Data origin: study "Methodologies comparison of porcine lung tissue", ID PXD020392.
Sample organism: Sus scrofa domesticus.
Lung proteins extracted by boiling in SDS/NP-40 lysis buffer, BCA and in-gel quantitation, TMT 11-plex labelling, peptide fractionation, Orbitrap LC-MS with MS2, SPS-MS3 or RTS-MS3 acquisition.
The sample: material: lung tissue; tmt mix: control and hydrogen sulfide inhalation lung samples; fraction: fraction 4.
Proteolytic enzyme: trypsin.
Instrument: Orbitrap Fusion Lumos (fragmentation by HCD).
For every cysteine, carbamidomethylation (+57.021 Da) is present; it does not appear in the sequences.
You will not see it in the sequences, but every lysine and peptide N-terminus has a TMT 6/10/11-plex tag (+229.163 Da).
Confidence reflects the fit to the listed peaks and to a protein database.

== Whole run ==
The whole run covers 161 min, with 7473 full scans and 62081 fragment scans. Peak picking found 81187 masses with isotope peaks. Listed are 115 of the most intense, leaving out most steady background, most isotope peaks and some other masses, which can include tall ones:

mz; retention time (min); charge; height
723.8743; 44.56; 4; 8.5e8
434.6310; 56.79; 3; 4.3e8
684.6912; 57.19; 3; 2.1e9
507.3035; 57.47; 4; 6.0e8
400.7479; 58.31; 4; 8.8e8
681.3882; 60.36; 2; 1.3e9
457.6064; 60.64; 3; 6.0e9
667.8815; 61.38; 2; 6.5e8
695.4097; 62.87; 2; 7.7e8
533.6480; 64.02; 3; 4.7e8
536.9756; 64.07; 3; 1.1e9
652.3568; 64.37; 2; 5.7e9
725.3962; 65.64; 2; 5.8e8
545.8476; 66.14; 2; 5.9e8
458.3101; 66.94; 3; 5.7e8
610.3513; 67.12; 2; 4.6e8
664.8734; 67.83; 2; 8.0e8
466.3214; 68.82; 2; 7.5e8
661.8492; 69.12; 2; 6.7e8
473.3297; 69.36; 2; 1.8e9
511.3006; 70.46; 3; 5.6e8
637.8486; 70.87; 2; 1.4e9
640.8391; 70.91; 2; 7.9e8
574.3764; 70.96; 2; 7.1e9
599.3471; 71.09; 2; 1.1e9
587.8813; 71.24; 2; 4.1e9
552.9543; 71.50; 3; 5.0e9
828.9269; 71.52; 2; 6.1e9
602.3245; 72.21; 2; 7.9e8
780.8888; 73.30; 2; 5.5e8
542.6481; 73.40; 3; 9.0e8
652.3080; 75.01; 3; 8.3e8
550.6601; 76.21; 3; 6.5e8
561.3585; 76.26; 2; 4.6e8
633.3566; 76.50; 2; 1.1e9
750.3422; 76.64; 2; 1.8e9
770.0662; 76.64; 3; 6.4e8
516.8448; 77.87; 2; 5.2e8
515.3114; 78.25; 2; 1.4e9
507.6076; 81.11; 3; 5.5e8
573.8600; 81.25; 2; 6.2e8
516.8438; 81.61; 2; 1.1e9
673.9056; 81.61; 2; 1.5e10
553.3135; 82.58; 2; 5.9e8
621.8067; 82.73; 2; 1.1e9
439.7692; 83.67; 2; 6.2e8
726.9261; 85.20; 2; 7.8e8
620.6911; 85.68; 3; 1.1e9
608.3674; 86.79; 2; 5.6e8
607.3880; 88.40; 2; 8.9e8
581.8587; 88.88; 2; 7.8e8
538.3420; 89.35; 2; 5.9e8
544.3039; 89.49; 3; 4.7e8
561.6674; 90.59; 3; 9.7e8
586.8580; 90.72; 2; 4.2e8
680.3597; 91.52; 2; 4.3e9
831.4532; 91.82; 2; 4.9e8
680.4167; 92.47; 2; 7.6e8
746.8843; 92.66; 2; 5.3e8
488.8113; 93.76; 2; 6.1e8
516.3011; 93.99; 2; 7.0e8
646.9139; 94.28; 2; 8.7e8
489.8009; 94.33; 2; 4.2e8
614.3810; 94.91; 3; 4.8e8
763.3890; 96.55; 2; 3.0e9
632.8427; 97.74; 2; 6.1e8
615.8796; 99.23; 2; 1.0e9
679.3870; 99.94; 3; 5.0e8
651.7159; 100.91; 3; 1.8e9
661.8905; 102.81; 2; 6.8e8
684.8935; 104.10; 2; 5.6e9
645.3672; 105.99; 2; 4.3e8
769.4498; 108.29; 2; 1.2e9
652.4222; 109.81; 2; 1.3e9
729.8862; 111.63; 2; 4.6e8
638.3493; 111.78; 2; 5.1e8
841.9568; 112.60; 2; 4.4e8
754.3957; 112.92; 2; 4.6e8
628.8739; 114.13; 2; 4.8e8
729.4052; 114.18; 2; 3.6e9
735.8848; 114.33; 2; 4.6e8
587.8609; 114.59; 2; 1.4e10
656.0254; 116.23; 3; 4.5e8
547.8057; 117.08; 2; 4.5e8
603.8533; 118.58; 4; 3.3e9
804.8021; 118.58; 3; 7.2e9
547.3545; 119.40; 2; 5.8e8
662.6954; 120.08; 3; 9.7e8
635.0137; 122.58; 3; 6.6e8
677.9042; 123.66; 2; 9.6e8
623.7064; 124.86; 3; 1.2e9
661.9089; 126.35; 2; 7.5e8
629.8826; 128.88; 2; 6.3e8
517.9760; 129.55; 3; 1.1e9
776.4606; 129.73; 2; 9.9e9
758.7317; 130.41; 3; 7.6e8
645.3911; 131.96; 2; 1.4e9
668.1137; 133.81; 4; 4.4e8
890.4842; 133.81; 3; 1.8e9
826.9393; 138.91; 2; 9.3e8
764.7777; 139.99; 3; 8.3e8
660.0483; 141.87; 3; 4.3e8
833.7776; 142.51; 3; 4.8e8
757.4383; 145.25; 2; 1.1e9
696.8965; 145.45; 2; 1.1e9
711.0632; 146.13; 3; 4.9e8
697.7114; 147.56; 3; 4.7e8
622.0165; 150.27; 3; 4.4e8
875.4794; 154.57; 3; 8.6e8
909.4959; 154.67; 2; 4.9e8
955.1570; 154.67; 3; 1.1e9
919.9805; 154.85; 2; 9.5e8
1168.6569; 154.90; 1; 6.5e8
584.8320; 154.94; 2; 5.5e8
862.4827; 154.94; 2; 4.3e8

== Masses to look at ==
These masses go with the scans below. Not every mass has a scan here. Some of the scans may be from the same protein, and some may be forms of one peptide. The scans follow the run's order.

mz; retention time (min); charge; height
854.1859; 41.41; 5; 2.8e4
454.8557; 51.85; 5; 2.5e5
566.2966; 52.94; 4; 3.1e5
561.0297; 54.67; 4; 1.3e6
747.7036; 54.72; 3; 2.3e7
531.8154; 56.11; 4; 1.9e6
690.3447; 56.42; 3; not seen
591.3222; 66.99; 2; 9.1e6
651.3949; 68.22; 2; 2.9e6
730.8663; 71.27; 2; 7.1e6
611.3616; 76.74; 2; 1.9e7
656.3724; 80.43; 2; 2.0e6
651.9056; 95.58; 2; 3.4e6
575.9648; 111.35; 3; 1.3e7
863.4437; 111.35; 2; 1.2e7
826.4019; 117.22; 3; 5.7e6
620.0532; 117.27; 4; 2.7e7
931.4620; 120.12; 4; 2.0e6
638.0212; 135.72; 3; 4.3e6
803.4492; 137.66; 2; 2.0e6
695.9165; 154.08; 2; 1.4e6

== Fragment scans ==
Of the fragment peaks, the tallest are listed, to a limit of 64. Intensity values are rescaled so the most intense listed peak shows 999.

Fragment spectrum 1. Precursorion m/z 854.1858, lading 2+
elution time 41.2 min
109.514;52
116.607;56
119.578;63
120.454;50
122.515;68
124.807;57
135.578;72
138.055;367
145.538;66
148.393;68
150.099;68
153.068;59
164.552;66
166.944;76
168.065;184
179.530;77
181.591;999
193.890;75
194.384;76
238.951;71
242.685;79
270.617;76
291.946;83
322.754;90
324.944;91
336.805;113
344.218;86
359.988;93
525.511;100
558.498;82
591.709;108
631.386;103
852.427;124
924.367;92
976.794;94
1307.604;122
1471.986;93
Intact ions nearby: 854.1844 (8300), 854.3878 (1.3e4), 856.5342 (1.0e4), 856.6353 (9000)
Labelled peaks: none made
Possible identities: no reliable match

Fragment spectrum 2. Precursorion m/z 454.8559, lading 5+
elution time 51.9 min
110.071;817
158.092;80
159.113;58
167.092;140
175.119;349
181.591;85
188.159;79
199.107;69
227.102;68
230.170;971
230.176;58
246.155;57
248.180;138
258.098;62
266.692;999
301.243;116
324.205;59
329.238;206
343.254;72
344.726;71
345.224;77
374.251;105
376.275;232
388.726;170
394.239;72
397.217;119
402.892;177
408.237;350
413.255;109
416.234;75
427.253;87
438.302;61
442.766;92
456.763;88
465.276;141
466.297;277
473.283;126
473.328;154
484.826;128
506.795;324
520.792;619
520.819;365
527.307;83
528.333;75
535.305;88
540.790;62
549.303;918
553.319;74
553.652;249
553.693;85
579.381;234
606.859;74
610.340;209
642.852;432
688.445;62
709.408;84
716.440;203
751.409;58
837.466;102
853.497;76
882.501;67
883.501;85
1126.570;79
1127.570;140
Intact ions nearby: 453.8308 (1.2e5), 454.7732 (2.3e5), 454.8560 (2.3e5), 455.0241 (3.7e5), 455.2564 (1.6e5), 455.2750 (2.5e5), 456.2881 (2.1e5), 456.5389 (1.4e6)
Labelled peaks: 175.119 y1 +R, 246.155 y2 +A, 345.224 y3 +V, 473.283 y4 +Q, 610.340 y5 +H, 709.408 y6 +V, 837.466 y7 +Q, 329.238 b1 +V, 466.297 b2 +H, 579.381 b3 +I, 716.440 b4 +H, 853.497 b5 +H, 427.253 b5^2, 158.092 y1-NH3, 301.243 a1, 438.302 a2, 688.445 a4, 110.071 H immonium, 230.170 whole tag
Possible identities:
* VHIHHPPEASVQVHQVAR (prob. 0.99)
Source protein: Latent-transforming growth factor beta-binding protein 2 (LTBP2, A0A8D0YVI7)

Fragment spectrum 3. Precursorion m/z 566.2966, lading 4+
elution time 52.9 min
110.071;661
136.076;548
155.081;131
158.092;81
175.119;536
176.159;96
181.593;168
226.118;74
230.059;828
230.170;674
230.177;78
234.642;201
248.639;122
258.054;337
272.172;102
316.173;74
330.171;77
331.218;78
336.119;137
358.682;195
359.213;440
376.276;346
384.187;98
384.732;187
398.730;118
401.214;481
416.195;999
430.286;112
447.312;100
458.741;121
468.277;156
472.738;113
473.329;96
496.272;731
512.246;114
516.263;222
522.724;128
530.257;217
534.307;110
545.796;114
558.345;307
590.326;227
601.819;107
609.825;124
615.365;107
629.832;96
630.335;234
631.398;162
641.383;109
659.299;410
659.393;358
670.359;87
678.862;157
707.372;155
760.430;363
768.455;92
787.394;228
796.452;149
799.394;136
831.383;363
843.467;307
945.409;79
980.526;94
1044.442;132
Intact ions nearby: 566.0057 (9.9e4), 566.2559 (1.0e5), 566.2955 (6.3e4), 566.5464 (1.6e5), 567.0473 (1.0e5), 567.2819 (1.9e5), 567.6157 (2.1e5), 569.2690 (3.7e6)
Labelled peaks: 175.119 y1 +R, 590.326 y5, 760.430 y7 +GL, 430.286 b2 +LS, 558.345 b3 +Q, 659.393 b4 +T, 796.452 b5 +H, 398.730 b5^2, 545.796 b8^2 +PS[Dehydrated]Q, 609.825 b9^2 +Q, 158.092 y1-NH3, 843.467 y8-CH4SO, 980.526 y9-CH4SO, 641.383 b4-H2O, 631.398 a4, 768.455 a5, 110.071 H immonium, 230.170 whole tag
Possible identities:
* LSQTHPS[Dehydrated]QQHM[Oxidation]GLSQTVR (prob. 0.85)
Source protein: Latent-transforming growth factor beta-binding protein 2 (LTBP2, A0A8D0YVI7)

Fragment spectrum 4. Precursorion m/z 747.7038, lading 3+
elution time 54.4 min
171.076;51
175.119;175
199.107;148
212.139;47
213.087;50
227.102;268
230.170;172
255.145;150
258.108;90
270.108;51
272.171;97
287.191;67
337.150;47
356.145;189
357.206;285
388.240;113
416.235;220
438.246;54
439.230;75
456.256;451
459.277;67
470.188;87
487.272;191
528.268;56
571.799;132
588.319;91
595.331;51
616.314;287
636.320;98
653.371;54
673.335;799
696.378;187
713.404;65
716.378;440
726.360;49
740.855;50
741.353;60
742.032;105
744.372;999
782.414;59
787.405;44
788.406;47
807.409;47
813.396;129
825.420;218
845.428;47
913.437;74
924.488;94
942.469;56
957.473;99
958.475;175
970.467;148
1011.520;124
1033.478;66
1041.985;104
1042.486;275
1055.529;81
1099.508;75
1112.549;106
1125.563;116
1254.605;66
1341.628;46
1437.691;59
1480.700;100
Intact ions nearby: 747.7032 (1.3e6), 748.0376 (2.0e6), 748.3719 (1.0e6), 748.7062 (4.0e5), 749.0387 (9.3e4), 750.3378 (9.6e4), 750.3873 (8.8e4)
Labelled peaks: 175.119 y1 +R, 272.171 y2 +P, 456.256 y4 +PS, 713.404 y6 +TR, 357.206 y6^2, 571.799 y10^2, 636.320 y11^2 +E, 813.396 y15^2, 913.437 y17^2 +AE, 287.191 b1 +G, 416.235 b2 +E, 487.272 b3 +A, 616.314 b4 +E, 673.335 b5 +G, 744.372 b6 +A, 970.467 b8 +PE, 1099.508 b9 +E, 255.145 y2-NH3, 438.246 y4-H2O, 439.230 y4-NH3, 595.331 y5-NH3, 696.378 y6-NH3, 825.420 y7-NH3, 924.488 y8-NH3, 1011.520 y9-NH3, 1125.563 y10-NH3, 1254.605 y11-NH3, 1480.700 y13-NH3, 740.855 y13-NH3^2, 726.360 b6-H2O, 388.240 a2, 459.277 a3, 588.319 a4, 716.378 a6, 942.469 a8, 742.032 precursor-NH3^3, 199.107 PE-CO internal, 227.102 PE internal, 258.108 AEG internal, 356.145 PEE internal, 470.188 PEEN internal, 230.170 whole tag, 741.353 y13-NH3^2 isotope
Possible identities:
* GEAEGAPEENSVETRPSPR (prob. 0.99)
Source protein: Latent-transforming growth factor beta-binding protein 2 (LTBP2, A0A8D0YVI7)

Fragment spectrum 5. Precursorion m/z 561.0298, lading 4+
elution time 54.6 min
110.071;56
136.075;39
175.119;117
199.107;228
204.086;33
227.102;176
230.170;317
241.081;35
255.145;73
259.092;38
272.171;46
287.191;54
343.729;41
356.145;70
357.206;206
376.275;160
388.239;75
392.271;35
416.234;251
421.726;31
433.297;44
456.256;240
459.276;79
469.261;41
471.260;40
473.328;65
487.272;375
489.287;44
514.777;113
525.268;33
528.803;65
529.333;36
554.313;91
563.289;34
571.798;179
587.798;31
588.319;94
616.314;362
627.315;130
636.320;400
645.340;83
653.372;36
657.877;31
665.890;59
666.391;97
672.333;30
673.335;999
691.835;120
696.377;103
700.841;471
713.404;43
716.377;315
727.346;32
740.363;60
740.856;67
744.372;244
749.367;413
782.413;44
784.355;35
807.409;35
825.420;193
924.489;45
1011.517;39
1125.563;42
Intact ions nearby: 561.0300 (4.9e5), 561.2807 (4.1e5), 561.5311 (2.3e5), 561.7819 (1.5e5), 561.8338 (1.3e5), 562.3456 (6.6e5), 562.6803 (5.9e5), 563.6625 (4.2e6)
Same neutral mass as scan 4, at another charge and at about the same time. The peaks in common include scan 4's b6, y1, y2, y4, y6, y6^2, y10^2 and y11^2.
Labelled peaks: 175.119 y1 +R, 272.171 y2 +P, 456.256 y4 +PS, 713.404 y6 +TR, 357.206 y6^2, 421.726 y7^2 +E, 471.260 y8^2 +V, 514.777 y9^2 +S, 571.798 y10^2 +N, 636.320 y11^2 +E, 700.841 y12^2 +E, 749.367 y13^2 +P, 287.191 b1 +G, 416.234 b2 +E, 487.272 b3 +A, 616.314 b4 +E, 673.335 b5 +G, 744.372 b6 +A, 255.145 y2-NH3, 696.377 y6-NH3, 825.420 y7-NH3, 924.489 y8-NH3, 1011.517 y9-NH3, 1125.563 y10-NH3, 563.289 y10-NH3^2, 627.315 y11-H2O^2, 691.835 y12-H2O^2, 740.363 y13-H2O^2, 740.856 y13-NH3^2, 469.261 b3-H2O, 388.239 a2, 459.276 a3, 588.319 a4, 645.340 a5, 716.377 a6, 199.107 PE-CO internal, 227.102 PE internal, 241.081 EE-H2O internal, 259.092 EE internal, 356.145 PEE internal, 230.170 whole tag
Possible identities:
* GEAEGAPEENSVETRPSPR (prob. 0.99)
Source protein: Latent-transforming growth factor beta-binding protein 2 (LTBP2, A0A8D0YVI7)

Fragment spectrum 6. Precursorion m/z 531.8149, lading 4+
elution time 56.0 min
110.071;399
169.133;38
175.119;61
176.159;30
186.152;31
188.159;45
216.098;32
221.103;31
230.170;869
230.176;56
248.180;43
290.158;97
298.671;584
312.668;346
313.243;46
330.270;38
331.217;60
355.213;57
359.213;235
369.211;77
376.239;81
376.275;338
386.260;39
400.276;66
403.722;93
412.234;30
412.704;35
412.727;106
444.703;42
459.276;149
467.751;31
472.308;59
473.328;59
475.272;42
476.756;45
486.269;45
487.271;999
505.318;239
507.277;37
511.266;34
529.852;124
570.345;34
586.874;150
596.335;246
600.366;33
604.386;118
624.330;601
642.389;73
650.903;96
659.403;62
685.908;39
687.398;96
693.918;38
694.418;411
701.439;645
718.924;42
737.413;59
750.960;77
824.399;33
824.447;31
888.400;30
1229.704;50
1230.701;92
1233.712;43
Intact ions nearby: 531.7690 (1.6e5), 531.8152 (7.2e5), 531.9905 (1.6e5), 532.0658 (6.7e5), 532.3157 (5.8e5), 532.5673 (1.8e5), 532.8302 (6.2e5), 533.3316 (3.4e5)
Labelled peaks: 376.275 y1 +K, 505.318 y2 +E, 604.386 y3 +V, 701.439 y4 +P, 529.852 y5^2 +K, 586.874 y6^2 +N, 650.903 y7^2 +Q, 694.418 y8^2 +S, 750.960 y9^2 +L, 359.213 b1 +E, 487.271 b2 +Q, 624.330 b3 +H, 312.668 b3^2, 737.413 b4 +L, 369.211 b4^2, 824.447 b5 +S, 412.727 b5^2, 476.756 b6^2 +Q, 475.272 b8^3 +NK, 642.389 y7-NH3^2, 685.908 y8-NH3^2, 403.722 b5-H2O^2, 467.751 b6-H2O^2, 331.217 a1, 459.276 a2, 596.335 a3, 216.098 SQ internal, 472.308 NK internal, 600.366 QNK internal, 687.398 SQNK internal, 110.071 H immonium, 230.170 whole tag
Possible identities:
* EQHLSQNKPVEK (prob. 0.99)
Source protein: Nibrin (NBN, K7GMW9)

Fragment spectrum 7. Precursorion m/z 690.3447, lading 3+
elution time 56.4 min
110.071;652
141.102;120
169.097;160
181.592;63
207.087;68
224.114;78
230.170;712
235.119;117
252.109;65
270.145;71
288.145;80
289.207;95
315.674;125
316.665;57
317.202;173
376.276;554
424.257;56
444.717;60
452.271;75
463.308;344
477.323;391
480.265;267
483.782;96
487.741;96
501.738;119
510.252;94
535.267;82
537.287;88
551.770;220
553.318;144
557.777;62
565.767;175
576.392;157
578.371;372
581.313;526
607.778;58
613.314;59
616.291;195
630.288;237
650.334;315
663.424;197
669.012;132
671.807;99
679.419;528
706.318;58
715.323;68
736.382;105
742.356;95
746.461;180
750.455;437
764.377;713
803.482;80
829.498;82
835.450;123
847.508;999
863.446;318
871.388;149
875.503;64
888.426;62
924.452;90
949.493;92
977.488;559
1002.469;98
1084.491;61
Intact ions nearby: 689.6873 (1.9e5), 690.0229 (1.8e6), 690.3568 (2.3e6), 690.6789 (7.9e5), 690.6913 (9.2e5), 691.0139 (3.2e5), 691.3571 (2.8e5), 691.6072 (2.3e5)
Labelled peaks: 376.276 y1 +K, 463.308 y2 +S, 576.392 y3 +L, 663.424 y4 +S, 315.674 b3^2 +ERD, 888.426 b5 +EE, 444.717 b5^2, 1002.469 b6 +N, 501.738 b6^2, 565.767 b7^2 +Q, 630.288 b8^2 +E, 746.461 y5-CH4SO, 875.503 y6-CH4SO, 613.314 b3-NH3, 742.356 b4-NH3, 669.012 precursor-CH4SO^3, 230.170 whole tag
Possible identities:
* ERDEENQEM[Oxidation]SLSK (prob. 0.99)
Source protein: Nibrin (NBN, K7GMW9)

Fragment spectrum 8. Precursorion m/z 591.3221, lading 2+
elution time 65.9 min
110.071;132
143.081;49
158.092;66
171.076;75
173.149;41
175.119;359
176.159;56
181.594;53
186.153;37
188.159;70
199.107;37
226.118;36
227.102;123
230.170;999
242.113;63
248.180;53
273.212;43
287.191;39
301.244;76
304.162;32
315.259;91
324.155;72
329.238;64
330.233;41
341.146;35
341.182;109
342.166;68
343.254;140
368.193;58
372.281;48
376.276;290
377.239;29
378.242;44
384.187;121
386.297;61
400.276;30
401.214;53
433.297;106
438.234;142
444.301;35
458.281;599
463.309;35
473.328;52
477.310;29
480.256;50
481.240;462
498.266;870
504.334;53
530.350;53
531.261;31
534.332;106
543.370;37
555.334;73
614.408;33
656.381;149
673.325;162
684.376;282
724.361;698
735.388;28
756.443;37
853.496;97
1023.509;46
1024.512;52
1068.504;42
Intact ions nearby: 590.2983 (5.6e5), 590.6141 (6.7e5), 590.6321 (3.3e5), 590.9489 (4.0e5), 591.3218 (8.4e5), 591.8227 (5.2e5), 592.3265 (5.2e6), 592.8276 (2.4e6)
Labelled peaks: 175.119 y1 +R, 304.162 y2 +E, 401.214 y3 +P, 498.266 y4 +P, 724.361 y6 +PE, 343.254 b1 +L, 458.281 b2 +D, 555.334 b3 +P, 684.376 b4 +E, 158.092 y1-NH3, 384.187 y3-NH3, 480.256 y4-H2O, 481.240 y4-NH3, 315.259 a1, 656.381 a4, 199.107 PE-CO internal, 227.102 PE internal, 324.155 PEP internal, 230.170 whole tag
Possible identities:
* LDPEPPER (prob. 0.99)
Source protein: Latent-transforming growth factor beta-binding protein 2 (LTBP2, A0A8D0YVI7)

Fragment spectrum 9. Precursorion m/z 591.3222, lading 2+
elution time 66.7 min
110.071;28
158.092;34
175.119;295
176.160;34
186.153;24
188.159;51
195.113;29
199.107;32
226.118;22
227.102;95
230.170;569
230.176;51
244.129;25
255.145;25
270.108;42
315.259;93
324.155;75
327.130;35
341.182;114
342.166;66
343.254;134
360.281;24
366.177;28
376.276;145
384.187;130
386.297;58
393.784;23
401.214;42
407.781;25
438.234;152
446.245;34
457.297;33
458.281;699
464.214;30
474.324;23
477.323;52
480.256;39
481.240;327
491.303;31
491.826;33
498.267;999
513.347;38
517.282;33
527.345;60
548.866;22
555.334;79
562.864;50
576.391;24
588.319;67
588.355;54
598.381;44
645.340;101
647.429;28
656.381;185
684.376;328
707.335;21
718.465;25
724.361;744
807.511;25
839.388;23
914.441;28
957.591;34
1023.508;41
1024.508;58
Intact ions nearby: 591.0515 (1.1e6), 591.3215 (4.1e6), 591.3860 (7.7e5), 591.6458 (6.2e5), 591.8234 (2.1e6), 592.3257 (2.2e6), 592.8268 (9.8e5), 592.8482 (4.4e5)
Same precursor as scan 8. Recurring here: that scan's b1, b2, b3, b4, y1, y3, y4 and y6.
Labelled peaks: 175.119 y1 +R, 401.214 y3 +PE, 498.267 y4 +P, 724.361 y6 +PE, 839.388 y7 +D, 343.254 b1 +L, 458.281 b2 +D, 555.334 b3 +P, 684.376 b4 +E, 158.092 y1-NH3, 384.187 y3-NH3, 480.256 y4-H2O, 481.240 y4-NH3, 707.335 y6-NH3, 315.259 a1, 656.381 a4, 195.113 PP internal, 199.107 PE-CO internal, 227.102 PE internal, 324.155 PEP internal, 230.170 whole tag
Possible identities:
* LDPEPPER (prob. 0.99)
Source protein: Latent-transforming growth factor beta-binding protein 2 (LTBP2, A0A8D0YVI7)
Probably mixed in: TDAAGPGDAAGAPDK (3+, m/z 591.31): 376.276 y1, 446.245 b2, 491.303 y2, 517.282 b3, 588.319 b4, 588.355 y3, 645.340 b5, 914.441 b8

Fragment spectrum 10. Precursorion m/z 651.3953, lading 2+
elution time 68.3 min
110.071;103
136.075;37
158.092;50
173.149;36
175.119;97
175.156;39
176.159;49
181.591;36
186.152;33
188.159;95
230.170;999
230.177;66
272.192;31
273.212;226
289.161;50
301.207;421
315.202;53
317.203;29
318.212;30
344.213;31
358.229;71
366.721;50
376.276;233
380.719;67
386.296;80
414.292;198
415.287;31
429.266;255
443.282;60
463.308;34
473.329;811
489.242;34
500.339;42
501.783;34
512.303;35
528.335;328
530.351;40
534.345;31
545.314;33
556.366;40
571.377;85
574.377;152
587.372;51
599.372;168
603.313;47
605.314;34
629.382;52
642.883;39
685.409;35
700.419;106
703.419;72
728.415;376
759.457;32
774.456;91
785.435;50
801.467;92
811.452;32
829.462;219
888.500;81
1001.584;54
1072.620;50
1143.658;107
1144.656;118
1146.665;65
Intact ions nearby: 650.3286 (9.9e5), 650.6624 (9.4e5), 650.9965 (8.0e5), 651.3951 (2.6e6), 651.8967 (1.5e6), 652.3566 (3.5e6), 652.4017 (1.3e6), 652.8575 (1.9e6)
Labelled peaks: 376.276 y1 +K, 473.329 y2 +P, 574.377 y3 +T, 703.419 y4 +E, 774.456 y5 +A, 888.500 y6 +N, 1001.584 y7 +L, 301.207 b1 +A, 414.292 b2 +L, 528.335 b3 +N, 599.372 b4 +A, 728.415 b5 +E, 829.462 b6 +T, 556.366 y3-H2O, 685.409 y4-H2O, 811.452 b6-H2O, 273.212 a1, 386.296 a2, 500.339 a3, 571.377 a4, 700.419 a5, 801.467 a6, 642.883 precursor-NH3^2, 230.170 whole tag
Possible identities:
* ALNAETPK (prob. 0.99)
Source protein: RNA methyltransferase (MEPCE, F1RMY9)

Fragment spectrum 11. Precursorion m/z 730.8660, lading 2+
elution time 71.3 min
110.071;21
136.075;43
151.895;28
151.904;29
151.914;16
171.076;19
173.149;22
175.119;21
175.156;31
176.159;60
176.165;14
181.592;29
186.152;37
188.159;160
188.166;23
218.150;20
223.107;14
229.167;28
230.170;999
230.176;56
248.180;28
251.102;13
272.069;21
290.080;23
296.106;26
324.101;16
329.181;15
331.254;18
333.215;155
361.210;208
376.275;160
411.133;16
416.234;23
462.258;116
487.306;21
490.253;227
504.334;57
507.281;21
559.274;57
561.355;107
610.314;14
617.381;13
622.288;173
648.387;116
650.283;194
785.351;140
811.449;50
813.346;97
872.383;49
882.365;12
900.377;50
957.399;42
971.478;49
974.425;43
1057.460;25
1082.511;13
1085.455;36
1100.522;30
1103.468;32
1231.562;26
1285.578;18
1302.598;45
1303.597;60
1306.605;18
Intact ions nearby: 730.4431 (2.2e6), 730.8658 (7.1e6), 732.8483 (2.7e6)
Labelled peaks: 376.275 y1 +K, 504.334 y2 +Q, 561.355 y3 +G, 648.387 y4 +S, 811.449 y5 +Y, 971.478 y6 +C, 1100.522 y7 +E, 361.210 b1 +M, 490.253 b2 +E, 650.283 b3 +C, 813.346 b4 +Y, 900.377 b5 +S, 957.399 b6 +G, 1085.455 b7 +Q, 487.306 y2-NH3, 1082.511 y7-H2O, 882.365 b5-H2O, 333.215 a1, 462.258 a2, 622.288 a3, 785.351 a4, 872.383 a5, 1057.460 a7, 223.107 YS-CO internal, 251.102 YS internal, 272.069 EC-H2O internal, 290.080 EC internal, 296.106 CY-CO internal, 324.101 CY internal, 411.133 CYS internal, 136.075 Y immonium, 230.170 whole tag
Possible identities:
* MECYSGQK (prob. 0.99)
Source protein: Latent-transforming growth factor beta-binding protein 2 (LTBP2, A0A8D0YVI7)

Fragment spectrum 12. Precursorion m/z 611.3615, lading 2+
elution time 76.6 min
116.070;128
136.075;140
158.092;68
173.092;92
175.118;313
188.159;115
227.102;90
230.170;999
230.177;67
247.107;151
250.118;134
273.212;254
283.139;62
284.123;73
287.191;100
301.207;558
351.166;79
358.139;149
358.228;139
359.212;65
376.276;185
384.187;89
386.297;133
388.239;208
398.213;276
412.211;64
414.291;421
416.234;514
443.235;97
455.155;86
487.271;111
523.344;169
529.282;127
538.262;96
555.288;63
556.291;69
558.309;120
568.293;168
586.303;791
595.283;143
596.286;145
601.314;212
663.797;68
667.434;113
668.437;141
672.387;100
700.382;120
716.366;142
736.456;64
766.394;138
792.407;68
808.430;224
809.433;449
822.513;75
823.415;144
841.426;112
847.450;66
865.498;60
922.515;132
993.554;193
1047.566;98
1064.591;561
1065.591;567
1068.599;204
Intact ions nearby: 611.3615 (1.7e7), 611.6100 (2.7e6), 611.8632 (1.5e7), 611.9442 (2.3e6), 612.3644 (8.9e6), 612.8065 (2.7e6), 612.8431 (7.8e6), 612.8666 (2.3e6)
Labelled peaks: 175.118 y1 +R, 555.288 y5, 808.430 y8 +PVG, 301.207 b1 +A, 414.291 b2 +L, 667.434 b5 +PVG, 158.092 y1-NH3, 384.187 y3-NH3, 538.262 y5-NH3, 595.283 y6-NH3, 273.212 a1, 386.297 a2, 284.123 GPE internal, 230.170 whole tag
Possible identities:
* ALPVGPGPER (prob. 0.60)
Source protein: Latent-transforming growth factor beta-binding protein 2 (LTBP2, A0A8D0YVI7), if the peptide is right

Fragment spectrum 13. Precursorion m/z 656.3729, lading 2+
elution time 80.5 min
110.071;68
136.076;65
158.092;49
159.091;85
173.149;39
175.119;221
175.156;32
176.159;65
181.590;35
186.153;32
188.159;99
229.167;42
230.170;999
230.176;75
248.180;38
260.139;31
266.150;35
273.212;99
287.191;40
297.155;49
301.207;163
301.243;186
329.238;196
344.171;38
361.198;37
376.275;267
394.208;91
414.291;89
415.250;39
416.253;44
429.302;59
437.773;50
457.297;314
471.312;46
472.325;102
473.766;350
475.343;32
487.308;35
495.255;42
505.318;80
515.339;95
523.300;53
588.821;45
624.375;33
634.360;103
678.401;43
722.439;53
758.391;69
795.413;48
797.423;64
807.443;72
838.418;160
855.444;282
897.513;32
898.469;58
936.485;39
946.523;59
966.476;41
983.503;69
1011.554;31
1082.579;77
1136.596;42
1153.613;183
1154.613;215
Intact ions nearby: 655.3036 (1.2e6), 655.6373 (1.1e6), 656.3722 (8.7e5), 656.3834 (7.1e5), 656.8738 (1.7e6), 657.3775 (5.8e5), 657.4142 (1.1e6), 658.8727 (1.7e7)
Labelled peaks: 175.119 y1 +R, 361.198 y2 +W, 758.391 y6, 855.444 y7 +P, 983.503 y8 +Q, 329.238 b1 +V, 457.297 b2 +Q, 722.439 b5 +PPA, 158.092 y1-NH3, 344.171 y2-NH3, 838.418 y7-NH3, 966.476 y8-NH3, 301.243 a1, 429.302 a2, 266.150 PPA internal, 297.155 PAQ internal, 394.208 QPPA internal, 495.255 PPAQT internal, 159.091 W immonium, 230.170 whole tag
Possible identities:
* VQPPAQTWR (prob. 0.99)
Source protein: Latent-transforming growth factor beta-binding protein 2 (LTBP2, A0A8D0YVI7)
Probably mixed in: ALTYEEK (2+, m/z 656.38): 376.275 y1, 414.291 b2, 505.318 y2, 515.339 b3, 634.360 y3, 678.401 b4, 797.423 y4, 807.443 b5, 898.469 y5, 936.485 b6, 1011.554 y6

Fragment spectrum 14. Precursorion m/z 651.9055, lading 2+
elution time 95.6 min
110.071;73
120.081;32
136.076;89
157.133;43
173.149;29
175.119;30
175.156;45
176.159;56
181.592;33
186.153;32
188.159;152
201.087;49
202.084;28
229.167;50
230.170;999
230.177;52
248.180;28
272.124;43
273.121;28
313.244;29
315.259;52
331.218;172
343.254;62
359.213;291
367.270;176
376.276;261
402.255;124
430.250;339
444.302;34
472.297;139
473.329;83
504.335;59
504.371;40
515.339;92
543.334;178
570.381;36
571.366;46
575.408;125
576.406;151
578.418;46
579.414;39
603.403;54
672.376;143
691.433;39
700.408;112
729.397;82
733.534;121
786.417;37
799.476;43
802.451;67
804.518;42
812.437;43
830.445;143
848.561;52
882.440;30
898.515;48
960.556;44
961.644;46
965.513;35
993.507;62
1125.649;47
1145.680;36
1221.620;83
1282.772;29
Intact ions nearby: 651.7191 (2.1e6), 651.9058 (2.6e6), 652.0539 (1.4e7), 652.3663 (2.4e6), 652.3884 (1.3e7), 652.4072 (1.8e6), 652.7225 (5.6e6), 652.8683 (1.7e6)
Labelled peaks: 376.276 y1 +K, 504.335 y2 +Q, 603.403 y3 +V, 960.556 y6 +EVE, 343.254 b1 +I, 472.297 b2 +E, 571.366 b3 +V, 700.408 b4 +E, 799.476 b5 +V, 315.259 a1, 444.302 a2, 230.170 whole tag
Possible identities:
* IEVEVQK (prob. 0.99)
Source protein: Nibrin (NBN, K7GMW9)
Probably mixed in: EAIEGTYIDKK (3+, m/z 652.05): 430.250 b2, 543.334 b3, 672.376 b4, 729.397 b5, 733.534 y2, 830.445 b6, 848.561 y3, 961.644 y4, 993.507 b7, 1221.620 b9, 1282.772 y7

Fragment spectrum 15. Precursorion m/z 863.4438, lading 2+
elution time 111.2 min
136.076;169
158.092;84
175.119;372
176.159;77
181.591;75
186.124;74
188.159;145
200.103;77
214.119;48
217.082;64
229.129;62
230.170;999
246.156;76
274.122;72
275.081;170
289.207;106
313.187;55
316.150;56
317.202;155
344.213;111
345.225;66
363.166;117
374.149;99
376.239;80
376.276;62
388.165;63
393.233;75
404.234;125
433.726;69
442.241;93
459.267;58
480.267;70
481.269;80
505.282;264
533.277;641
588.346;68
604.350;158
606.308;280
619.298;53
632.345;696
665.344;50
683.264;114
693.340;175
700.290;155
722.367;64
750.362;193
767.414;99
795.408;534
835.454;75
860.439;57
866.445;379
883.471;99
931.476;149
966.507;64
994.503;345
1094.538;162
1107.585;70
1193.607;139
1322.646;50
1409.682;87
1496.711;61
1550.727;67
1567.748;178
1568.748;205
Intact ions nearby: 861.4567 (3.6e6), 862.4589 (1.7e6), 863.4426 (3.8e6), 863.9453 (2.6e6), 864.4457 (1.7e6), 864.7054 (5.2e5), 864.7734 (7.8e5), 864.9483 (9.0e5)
Labelled peaks: 175.119 y1 +R, 246.156 y2 +A, 345.225 y3 +V, 459.267 y4 +N, 619.298 y5 +C, 860.439 y7 +QL, 931.476 y8 +A, 1094.538 y9 +Y, 1193.607 y10 +V, 1322.646 y11 +E, 1409.682 y12 +S, 317.202 b1 +S, 404.234 b2 +S, 533.277 b3 +E, 632.345 b4 +V, 795.408 b5 +Y, 866.445 b6 +A, 994.503 b7 +Q, 1107.585 b8 +L, 158.092 y1-NH3, 229.129 y2-NH3, 442.241 y4-NH3, 289.207 a1, 376.239 a2, 505.282 a3, 604.350 a4, 767.414 a5, 966.507 a7, 186.124 NV-CO internal, 200.103 AQ internal, 214.119 NV internal, 217.082 SE internal, 274.122 LC internal, 275.081 CN internal, 313.187 AQL internal, 316.150 SEV internal, 363.166 YAQ internal, 374.149 CNV internal, 388.165 LCN internal, 136.076 Y immonium, 230.170 whole tag
Possible identities:
* SSEVYAQLCNVAR (prob. 0.99)
Source protein: Latent-transforming growth factor beta-binding protein 2 (LTBP2, A0A8D0YVI7)

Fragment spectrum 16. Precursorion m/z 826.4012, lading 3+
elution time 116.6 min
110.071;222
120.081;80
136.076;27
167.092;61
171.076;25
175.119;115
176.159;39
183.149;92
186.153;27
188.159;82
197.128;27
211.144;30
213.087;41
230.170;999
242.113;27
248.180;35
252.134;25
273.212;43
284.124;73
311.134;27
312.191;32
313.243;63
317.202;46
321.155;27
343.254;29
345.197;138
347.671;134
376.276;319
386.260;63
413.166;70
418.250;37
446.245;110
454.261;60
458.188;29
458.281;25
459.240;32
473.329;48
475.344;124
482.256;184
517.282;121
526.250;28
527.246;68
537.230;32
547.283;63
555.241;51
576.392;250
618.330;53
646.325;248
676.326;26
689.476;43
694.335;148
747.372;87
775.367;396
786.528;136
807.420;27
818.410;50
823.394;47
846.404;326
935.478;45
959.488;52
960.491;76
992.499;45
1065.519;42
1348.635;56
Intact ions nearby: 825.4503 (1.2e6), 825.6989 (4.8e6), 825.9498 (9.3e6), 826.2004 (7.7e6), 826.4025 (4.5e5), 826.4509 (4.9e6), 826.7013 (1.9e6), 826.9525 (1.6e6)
Labelled peaks: 175.119 y1 +R, 547.283 y5, 676.326 y6 +E, 823.394 y7 +F, 1065.519 y9 +EI, 1348.635 y12 +PAD, 345.197 b1 +D, 482.256 b2 +H, 694.335 b4 +PD, 347.671 b4^2, 807.420 b5 +L, 935.478 b6 +Q, 992.499 b7 +G, 459.240 b6-H2O^2, 317.202 a1, 454.261 a2, 284.124 PAD internal, 413.166 PADE internal, 526.250 PADEI internal, 110.071 H immonium, 120.081 F immonium, 230.170 whole tag
Possible identities:
* DHPDLQGHPADEIFESIGDR (prob. 0.99)
Source protein: Lectin, mannose binding 1 (LMAN1, F1SMS8)
Probably mixed in: SEAEEAITSFNGHKPPGSSEPITVK (4+, m/z 825.70): 376.276 y1, 446.245 b2, 475.344 y2, 517.282 b3, 576.392 y3, 646.325 b4, 689.476 y4, 775.367 b5, 786.528 y5, 846.404 b6, 959.488 b7

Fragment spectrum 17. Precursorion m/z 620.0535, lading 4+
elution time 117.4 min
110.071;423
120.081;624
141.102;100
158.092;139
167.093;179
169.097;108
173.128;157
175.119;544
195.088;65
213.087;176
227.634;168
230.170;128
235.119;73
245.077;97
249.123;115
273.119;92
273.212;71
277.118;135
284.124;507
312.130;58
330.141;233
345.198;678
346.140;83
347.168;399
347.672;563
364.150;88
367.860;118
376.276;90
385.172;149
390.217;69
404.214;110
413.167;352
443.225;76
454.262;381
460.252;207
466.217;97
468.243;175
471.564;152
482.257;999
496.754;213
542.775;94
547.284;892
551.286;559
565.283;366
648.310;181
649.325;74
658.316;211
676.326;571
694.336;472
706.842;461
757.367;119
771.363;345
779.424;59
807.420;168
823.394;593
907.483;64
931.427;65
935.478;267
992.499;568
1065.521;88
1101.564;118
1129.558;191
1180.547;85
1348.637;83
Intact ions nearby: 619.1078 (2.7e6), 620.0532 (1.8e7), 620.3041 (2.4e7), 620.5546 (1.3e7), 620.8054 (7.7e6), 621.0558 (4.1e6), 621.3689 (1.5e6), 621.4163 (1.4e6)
Same neutral mass as scan 16, in a different charge state. Shared peaks include scan 16's b6, b7, y1, y5, y6, y7, y9 and y12.
Labelled peaks: 175.119 y1 +R, 347.168 y3 +GD, 460.252 y4 +I, 547.284 y5 +S, 676.326 y6 +E, 823.394 y7 +F, 1065.521 y9 +EI, 1180.547 y10 +D, 1348.637 y12 +PA, 345.198 b1 +D, 482.257 b2 +H, 694.336 b4 +PD, 347.672 b4^2, 807.420 b5 +L, 404.214 b5^2, 935.478 b6 +Q, 468.243 b6^2, 992.499 b7 +G, 496.754 b7^2, 1129.558 b8 +H, 565.283 b8^2, 649.325 b10^2 +PA, 706.842 b11^2 +D, 471.564 b11^3, 771.363 b12^2 +E, 158.092 y1-NH3, 273.119 y2-NH3, 330.141 y3-NH3, 443.225 y4-NH3, 658.316 y6-H2O, 454.262 a2, 779.424 a5, 907.483 a6, 1101.564 a8, 141.102 PA-CO internal, 167.093 GH-CO internal, 169.097 PA internal, 195.088 GH internal, 213.087 PD internal, 235.119 HP internal, 245.077 DE internal, 249.123 FE-CO internal, 277.118 FE internal, 284.124 PAD internal, 346.140 FES-H2O internal, 364.150 FES internal, 413.167 PADE internal, 648.310 PDLQGH internal, 110.071 H immonium, 120.081 F immonium, 230.170 whole tag
Possible identities:
* DHPDLQGHPADEIFESIGDR (prob. 0.99)
Source protein: Lectin, mannose binding 1 (LMAN1, F1SMS8)

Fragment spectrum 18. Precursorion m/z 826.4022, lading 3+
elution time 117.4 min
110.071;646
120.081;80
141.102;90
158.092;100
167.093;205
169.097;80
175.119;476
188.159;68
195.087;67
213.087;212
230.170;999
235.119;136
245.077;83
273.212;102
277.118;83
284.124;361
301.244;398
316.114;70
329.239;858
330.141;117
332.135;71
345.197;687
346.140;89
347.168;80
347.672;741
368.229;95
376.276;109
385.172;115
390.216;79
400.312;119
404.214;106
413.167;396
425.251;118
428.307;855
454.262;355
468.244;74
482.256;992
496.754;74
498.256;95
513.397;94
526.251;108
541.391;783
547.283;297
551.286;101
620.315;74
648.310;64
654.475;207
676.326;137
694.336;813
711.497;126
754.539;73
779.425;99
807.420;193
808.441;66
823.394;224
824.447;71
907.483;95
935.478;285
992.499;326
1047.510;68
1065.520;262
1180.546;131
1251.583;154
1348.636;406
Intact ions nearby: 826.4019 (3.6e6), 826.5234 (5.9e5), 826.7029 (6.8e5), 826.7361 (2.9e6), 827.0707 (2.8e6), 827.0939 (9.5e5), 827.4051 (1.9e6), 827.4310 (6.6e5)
The same neutral mass as scan 17, at another charge and at about the same time. Shared peaks include that scan's y1, y3, y5, y6, y7, y9, y10 and y12.
Labelled peaks: 175.119 y1 +R, 347.168 y3 +GD, 547.283 y5 +SI, 676.326 y6 +E, 823.394 y7 +F, 1065.520 y9 +EI, 1180.546 y10 +D, 1251.583 y11 +A, 1348.636 y12 +P, 345.197 b1 +D, 482.256 b2 +H, 694.336 b4 +PD, 347.672 b4^2, 807.420 b5 +L, 404.214 b5^2, 935.478 b6 +Q, 468.244 b6^2, 992.499 b7 +G, 496.754 b7^2, 158.092 y1-NH3, 330.141 y3-NH3, 1047.510 y9-H2O, 454.262 a2, 779.425 a5, 907.483 a6, 141.102 PA-CO internal, 167.093 GH-CO internal, 169.097 PA internal, 195.087 GH internal, 213.087 PD internal, 235.119 HP internal, 245.077 DE internal, 277.118 FE internal, 284.124 PAD internal, 316.114 ADE internal, 413.167 PADE internal, 526.251 PADEI internal, 648.310 PDLQGH internal, 110.071 H immonium, 120.081 F immonium, 230.170 whole tag
Possible identities:
* DHPDLQGHPADEIFESIGDR (prob. 0.99)
Source protein: Lectin, mannose binding 1 (LMAN1, F1SMS8)

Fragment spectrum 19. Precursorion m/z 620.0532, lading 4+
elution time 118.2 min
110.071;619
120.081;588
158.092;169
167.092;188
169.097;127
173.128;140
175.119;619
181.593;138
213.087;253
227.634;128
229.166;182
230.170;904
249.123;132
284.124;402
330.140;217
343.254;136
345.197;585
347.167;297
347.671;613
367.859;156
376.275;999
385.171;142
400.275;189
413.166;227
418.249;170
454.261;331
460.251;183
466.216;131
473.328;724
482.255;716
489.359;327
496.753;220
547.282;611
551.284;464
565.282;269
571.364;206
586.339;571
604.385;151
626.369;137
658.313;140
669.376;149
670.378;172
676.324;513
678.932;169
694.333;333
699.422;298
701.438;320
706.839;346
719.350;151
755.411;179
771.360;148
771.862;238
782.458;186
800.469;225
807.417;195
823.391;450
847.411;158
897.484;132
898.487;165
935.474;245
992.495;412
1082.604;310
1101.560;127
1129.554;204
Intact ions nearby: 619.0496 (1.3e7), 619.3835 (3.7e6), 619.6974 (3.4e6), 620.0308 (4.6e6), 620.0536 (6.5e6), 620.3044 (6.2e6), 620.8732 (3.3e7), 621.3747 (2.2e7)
Same neutral mass as scan 18, at another charge. Recurring here: that scan's b6, b7, b7^2, y1, y3, y5, y6 and y7.
Labelled peaks: 175.119 y1 +R, 347.167 y3 +GD, 460.251 y4 +I, 547.282 y5 +S, 676.324 y6 +E, 823.391 y7 +F, 771.862 y14^2, 345.197 b1 +D, 482.255 b2 +H, 694.333 b4 +PD, 347.671 b4^2, 807.417 b5 +L, 935.474 b6 +Q, 992.495 b7 +G, 496.753 b7^2, 1129.554 b8 +H, 565.282 b8^2, 706.839 b11^2 +PAD, 771.360 b12^2 +E, 158.092 y1-NH3, 330.140 y3-NH3, 658.313 y6-H2O, 454.261 a2, 1101.560 a8, 169.097 PA internal, 213.087 PD internal, 284.124 PAD internal, 413.166 PADE internal, 110.071 H immonium, 120.081 F immonium, 230.170 whole tag
Possible identities:
* DHPDLQGHPADEIFESIGDR (prob. 0.99)
Source protein: Lectin, mannose binding 1 (LMAN1, F1SMS8)
Probably mixed in: STPAITLENPDIK (3+, m/z 619.70): 376.275 y1, 418.249 b2, 489.359 y2, 586.339 b4, 604.385 y3, 699.422 b5, 701.438 y4, 800.469 b6

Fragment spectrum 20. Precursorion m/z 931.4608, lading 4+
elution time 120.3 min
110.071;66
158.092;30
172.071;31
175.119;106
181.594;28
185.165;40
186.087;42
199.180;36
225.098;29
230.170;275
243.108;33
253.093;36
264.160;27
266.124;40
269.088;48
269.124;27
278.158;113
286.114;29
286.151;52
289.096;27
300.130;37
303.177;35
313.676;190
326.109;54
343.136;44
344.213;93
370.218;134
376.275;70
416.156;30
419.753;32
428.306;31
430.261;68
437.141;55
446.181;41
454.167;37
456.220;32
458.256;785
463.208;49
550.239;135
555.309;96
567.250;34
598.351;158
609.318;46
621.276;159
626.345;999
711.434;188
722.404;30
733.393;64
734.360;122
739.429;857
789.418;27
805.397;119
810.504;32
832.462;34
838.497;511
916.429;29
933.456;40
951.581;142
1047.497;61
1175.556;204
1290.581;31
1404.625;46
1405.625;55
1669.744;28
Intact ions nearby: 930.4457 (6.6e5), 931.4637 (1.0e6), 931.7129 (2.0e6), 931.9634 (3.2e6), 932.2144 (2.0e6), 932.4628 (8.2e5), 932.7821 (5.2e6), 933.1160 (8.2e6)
Labelled peaks: 175.119 y1 +R, 303.177 y2 +Q, 463.208 y3 +C, 550.239 y4 +S, 621.276 y5 +A, 734.360 y6 +L, 805.397 y7 +A, 933.456 y8 +Q, 1047.497 y9 +N, 1175.556 y11 +GA, 1290.581 y12 +D, 1404.625 y13 +N, 1669.744 y15 +HQ, 344.213 b1 +N, 458.256 b2 +N, 555.309 b3 +P, 626.345 b4 +A, 739.429 b5 +I, 838.497 b6 +V, 951.581 b7 +I, 158.092 y1-NH3, 286.151 y2-NH3, 446.181 y3-NH3, 916.429 y8-NH3, 609.318 b4-NH3, 722.404 b5-NH3, 430.261 a2, 598.351 a4, 711.434 a5, 810.504 a6, 172.071 GN internal, 186.087 GQ internal, 225.098 DH-CO internal, 243.108 QN internal, 253.093 DH internal, 266.124 HQ internal, 286.114 GNN internal, 289.096 CQ internal, 300.130 NGQ internal, 343.136 GNNG internal, 416.156 YDH internal, 110.071 H immonium, 230.170 whole tag, 1405.625 y13 isotope
Possible identities:
* NNPAIVIIGNNGQIQYDHQNDGANQALASCQR (prob. 0.99)
Source protein: Lectin, mannose binding 1 (LMAN1, F1SMS8)

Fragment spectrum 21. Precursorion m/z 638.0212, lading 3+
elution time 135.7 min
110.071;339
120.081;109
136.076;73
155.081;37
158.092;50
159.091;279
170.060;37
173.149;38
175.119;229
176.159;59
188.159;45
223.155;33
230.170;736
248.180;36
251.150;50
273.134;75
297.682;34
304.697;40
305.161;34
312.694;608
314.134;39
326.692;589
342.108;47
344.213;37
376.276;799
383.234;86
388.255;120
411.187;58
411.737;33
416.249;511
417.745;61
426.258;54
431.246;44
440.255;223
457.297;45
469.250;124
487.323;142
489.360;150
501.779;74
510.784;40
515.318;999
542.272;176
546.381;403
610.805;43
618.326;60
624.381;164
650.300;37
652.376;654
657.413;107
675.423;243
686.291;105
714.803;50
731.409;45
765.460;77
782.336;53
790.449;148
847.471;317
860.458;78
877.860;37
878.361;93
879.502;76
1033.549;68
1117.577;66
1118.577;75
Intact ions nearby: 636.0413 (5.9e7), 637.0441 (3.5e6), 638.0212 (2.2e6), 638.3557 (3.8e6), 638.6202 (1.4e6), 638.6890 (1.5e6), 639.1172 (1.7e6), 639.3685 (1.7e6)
Labelled peaks: 376.276 y1 +K, 489.360 y2 +L, 546.381 y3 +G, 675.423 y4 +E, 790.449 y5 +D, 847.471 y6 +G, 1033.549 y7 +W, 416.249 b1 +W, 515.318 b2 +V, 652.376 b3 +H, 326.692 b3^2, 765.460 b4 +L, 383.234 b4^2, 879.502 b5 +N, 440.255 b5^2, 657.413 y4-H2O, 431.246 b5-H2O^2, 610.805 b8-NH3^2, 388.255 a1, 487.323 a2, 624.381 a3, 223.155 HL-CO internal, 251.150 HL internal, 110.071 H immonium, 159.091 W immonium, 230.170 whole tag
Possible identities:
* WVHLNWGDEGLK (prob. 0.99)
Source protein: RNA methyltransferase (MEPCE, F1RMY9)

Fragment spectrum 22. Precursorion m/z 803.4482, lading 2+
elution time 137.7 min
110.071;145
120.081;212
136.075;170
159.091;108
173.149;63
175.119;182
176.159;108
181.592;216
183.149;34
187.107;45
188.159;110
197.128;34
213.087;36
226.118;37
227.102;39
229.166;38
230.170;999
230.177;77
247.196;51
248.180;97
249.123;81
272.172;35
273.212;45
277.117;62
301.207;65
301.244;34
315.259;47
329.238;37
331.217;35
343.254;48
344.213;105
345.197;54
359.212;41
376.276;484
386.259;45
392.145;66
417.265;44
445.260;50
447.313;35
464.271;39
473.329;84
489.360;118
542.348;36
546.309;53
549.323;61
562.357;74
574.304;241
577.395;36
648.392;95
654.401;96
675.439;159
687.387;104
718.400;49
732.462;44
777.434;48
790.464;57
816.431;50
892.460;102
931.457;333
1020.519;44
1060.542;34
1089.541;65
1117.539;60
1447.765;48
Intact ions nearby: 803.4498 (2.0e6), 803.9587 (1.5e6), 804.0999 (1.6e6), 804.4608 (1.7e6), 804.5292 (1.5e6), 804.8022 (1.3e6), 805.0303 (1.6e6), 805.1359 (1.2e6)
Labelled peaks: 376.276 y1 +K, 489.360 y2 +L, 675.439 y3 +W, 790.464 y4 +D, 344.213 b1 +N, 445.260 b2 +T, 574.304 b3 +E, 687.387 b4 +L, 816.431 b5 +E, 931.457 b6 +D, 1117.539 b7 +W, 417.265 a2, 546.309 a3, 1089.541 a7, 159.091 W immonium, 230.170 whole tag
Possible identities:
* NTELEDWLK (prob. 0.99)
Source protein: Nibrin (NBN, K7GMW9)

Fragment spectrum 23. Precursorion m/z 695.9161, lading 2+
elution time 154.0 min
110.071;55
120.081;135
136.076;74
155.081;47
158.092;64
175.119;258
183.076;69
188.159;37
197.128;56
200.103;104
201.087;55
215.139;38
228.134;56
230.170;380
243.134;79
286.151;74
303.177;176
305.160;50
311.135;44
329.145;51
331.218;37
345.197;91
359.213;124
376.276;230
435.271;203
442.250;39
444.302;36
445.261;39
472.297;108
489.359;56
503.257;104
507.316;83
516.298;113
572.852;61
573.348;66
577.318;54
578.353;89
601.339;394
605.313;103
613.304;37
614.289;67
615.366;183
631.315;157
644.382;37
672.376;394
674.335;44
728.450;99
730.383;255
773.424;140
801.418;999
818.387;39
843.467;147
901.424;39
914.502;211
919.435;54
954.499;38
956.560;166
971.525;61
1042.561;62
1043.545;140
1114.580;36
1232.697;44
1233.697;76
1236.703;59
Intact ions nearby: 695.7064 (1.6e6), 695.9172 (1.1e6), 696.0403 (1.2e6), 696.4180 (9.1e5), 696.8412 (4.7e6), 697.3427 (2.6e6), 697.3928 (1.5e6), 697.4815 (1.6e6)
Labelled peaks: 175.119 y1 +R, 435.271 y3 +IF, 445.261 b3 +GGT, 516.298 b4 +A, 615.366 b5 +V, 728.450 b6 +I, 956.560 b8 +LD, 158.092 y1-NH3, 305.160 y2-NH3, 120.081 F immonium, 230.170 whole tag
Possible identities:
* GGTAVILDIFR (prob. 0.99)
Source protein: N-terminal EF-hand calcium-binding protein 2 (NECAB2, A0A8D1JZQ3)
Probably mixed in: ELEAELEAQLVQAEQR (3+, m/z 695.71): 303.177 y2, 472.297 b2, 503.257 y4, 601.339 b3, 631.315 y5, 672.376 b4, 730.383 y6, 801.418 b5, 843.467 y7, 914.502 b6, 971.525 y8, 1042.561 y9, 1043.545 b7, 1114.580 b8

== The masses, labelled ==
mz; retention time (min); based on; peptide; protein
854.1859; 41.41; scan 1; no label; -
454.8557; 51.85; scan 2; VHIHHPPEASVQVHQVAR; LTBP2
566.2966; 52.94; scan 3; LSQTHPS[Dehydrated]QQHM[Oxidation]GLSQTVR; LTBP2
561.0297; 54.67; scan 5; GEAEGAPEENSVETRPSPR; LTBP2
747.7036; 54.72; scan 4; GEAEGAPEENSVETRPSPR; LTBP2
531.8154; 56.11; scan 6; EQHLSQNKPVEK; NBN
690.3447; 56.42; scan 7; ERDEENQEM[Oxidation]SLSK; NBN
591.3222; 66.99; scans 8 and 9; LDPEPPER; LTBP2
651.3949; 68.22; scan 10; ALNAETPK; MEPCE
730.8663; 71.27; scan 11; MECYSGQK; LTBP2
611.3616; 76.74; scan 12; ALPVGPGPER (uncertain); LTBP2, if the peptide is right
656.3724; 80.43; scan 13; VQPPAQTWR; LTBP2
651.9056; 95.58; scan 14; IEVEVQK; NBN
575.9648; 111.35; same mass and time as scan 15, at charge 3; SSEVYAQLCNVAR; LTBP2
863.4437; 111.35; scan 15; SSEVYAQLCNVAR; LTBP2
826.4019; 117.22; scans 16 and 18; DHPDLQGHPADEIFESIGDR; LMAN1
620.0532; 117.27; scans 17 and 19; DHPDLQGHPADEIFESIGDR; LMAN1
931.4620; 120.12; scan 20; NNPAIVIIGNNGQIQYDHQNDGANQALASCQR; LMAN1
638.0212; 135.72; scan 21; WVHLNWGDEGLK; MEPCE
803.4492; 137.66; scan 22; NTELEDWLK; NBN
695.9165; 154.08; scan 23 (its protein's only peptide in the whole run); GGTAVILDIFR; NECAB2 (rests on one peptide)

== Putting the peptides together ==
- Scans 2, 3, 4, 5, 8, 9, 11, 13 and 15: 7 peptides of Latent-transforming growth factor beta-binding protein 2 (LTBP2, A0A8D0YVI7). These scans cover residues 115-123, 271-288, 423-430, 465-482, 485-503, 1404-1411 and 1621-1633 of its 1814 residues. Scan 12 may belong here too.
- Scans 6, 7, 14 and 22: 4 peptides of Nibrin (NBN, K7GMW9). These scans cover residues 466-478, 501-512, 574-580 and 714-722 of its 775 residues.
- Scans 10 and 21: 2 peptides of RNA methyltransferase (MEPCE, F1RMY9). These scans cover residues 207-214 and 587-598 of its 744 residues.
- Scans 16, 17, 18, 19 and 20: 2 peptides of Lectin, mannose binding 1 (LMAN1, F1SMS8). These scans cover residues 169-200 and 318-337 of its 518 residues.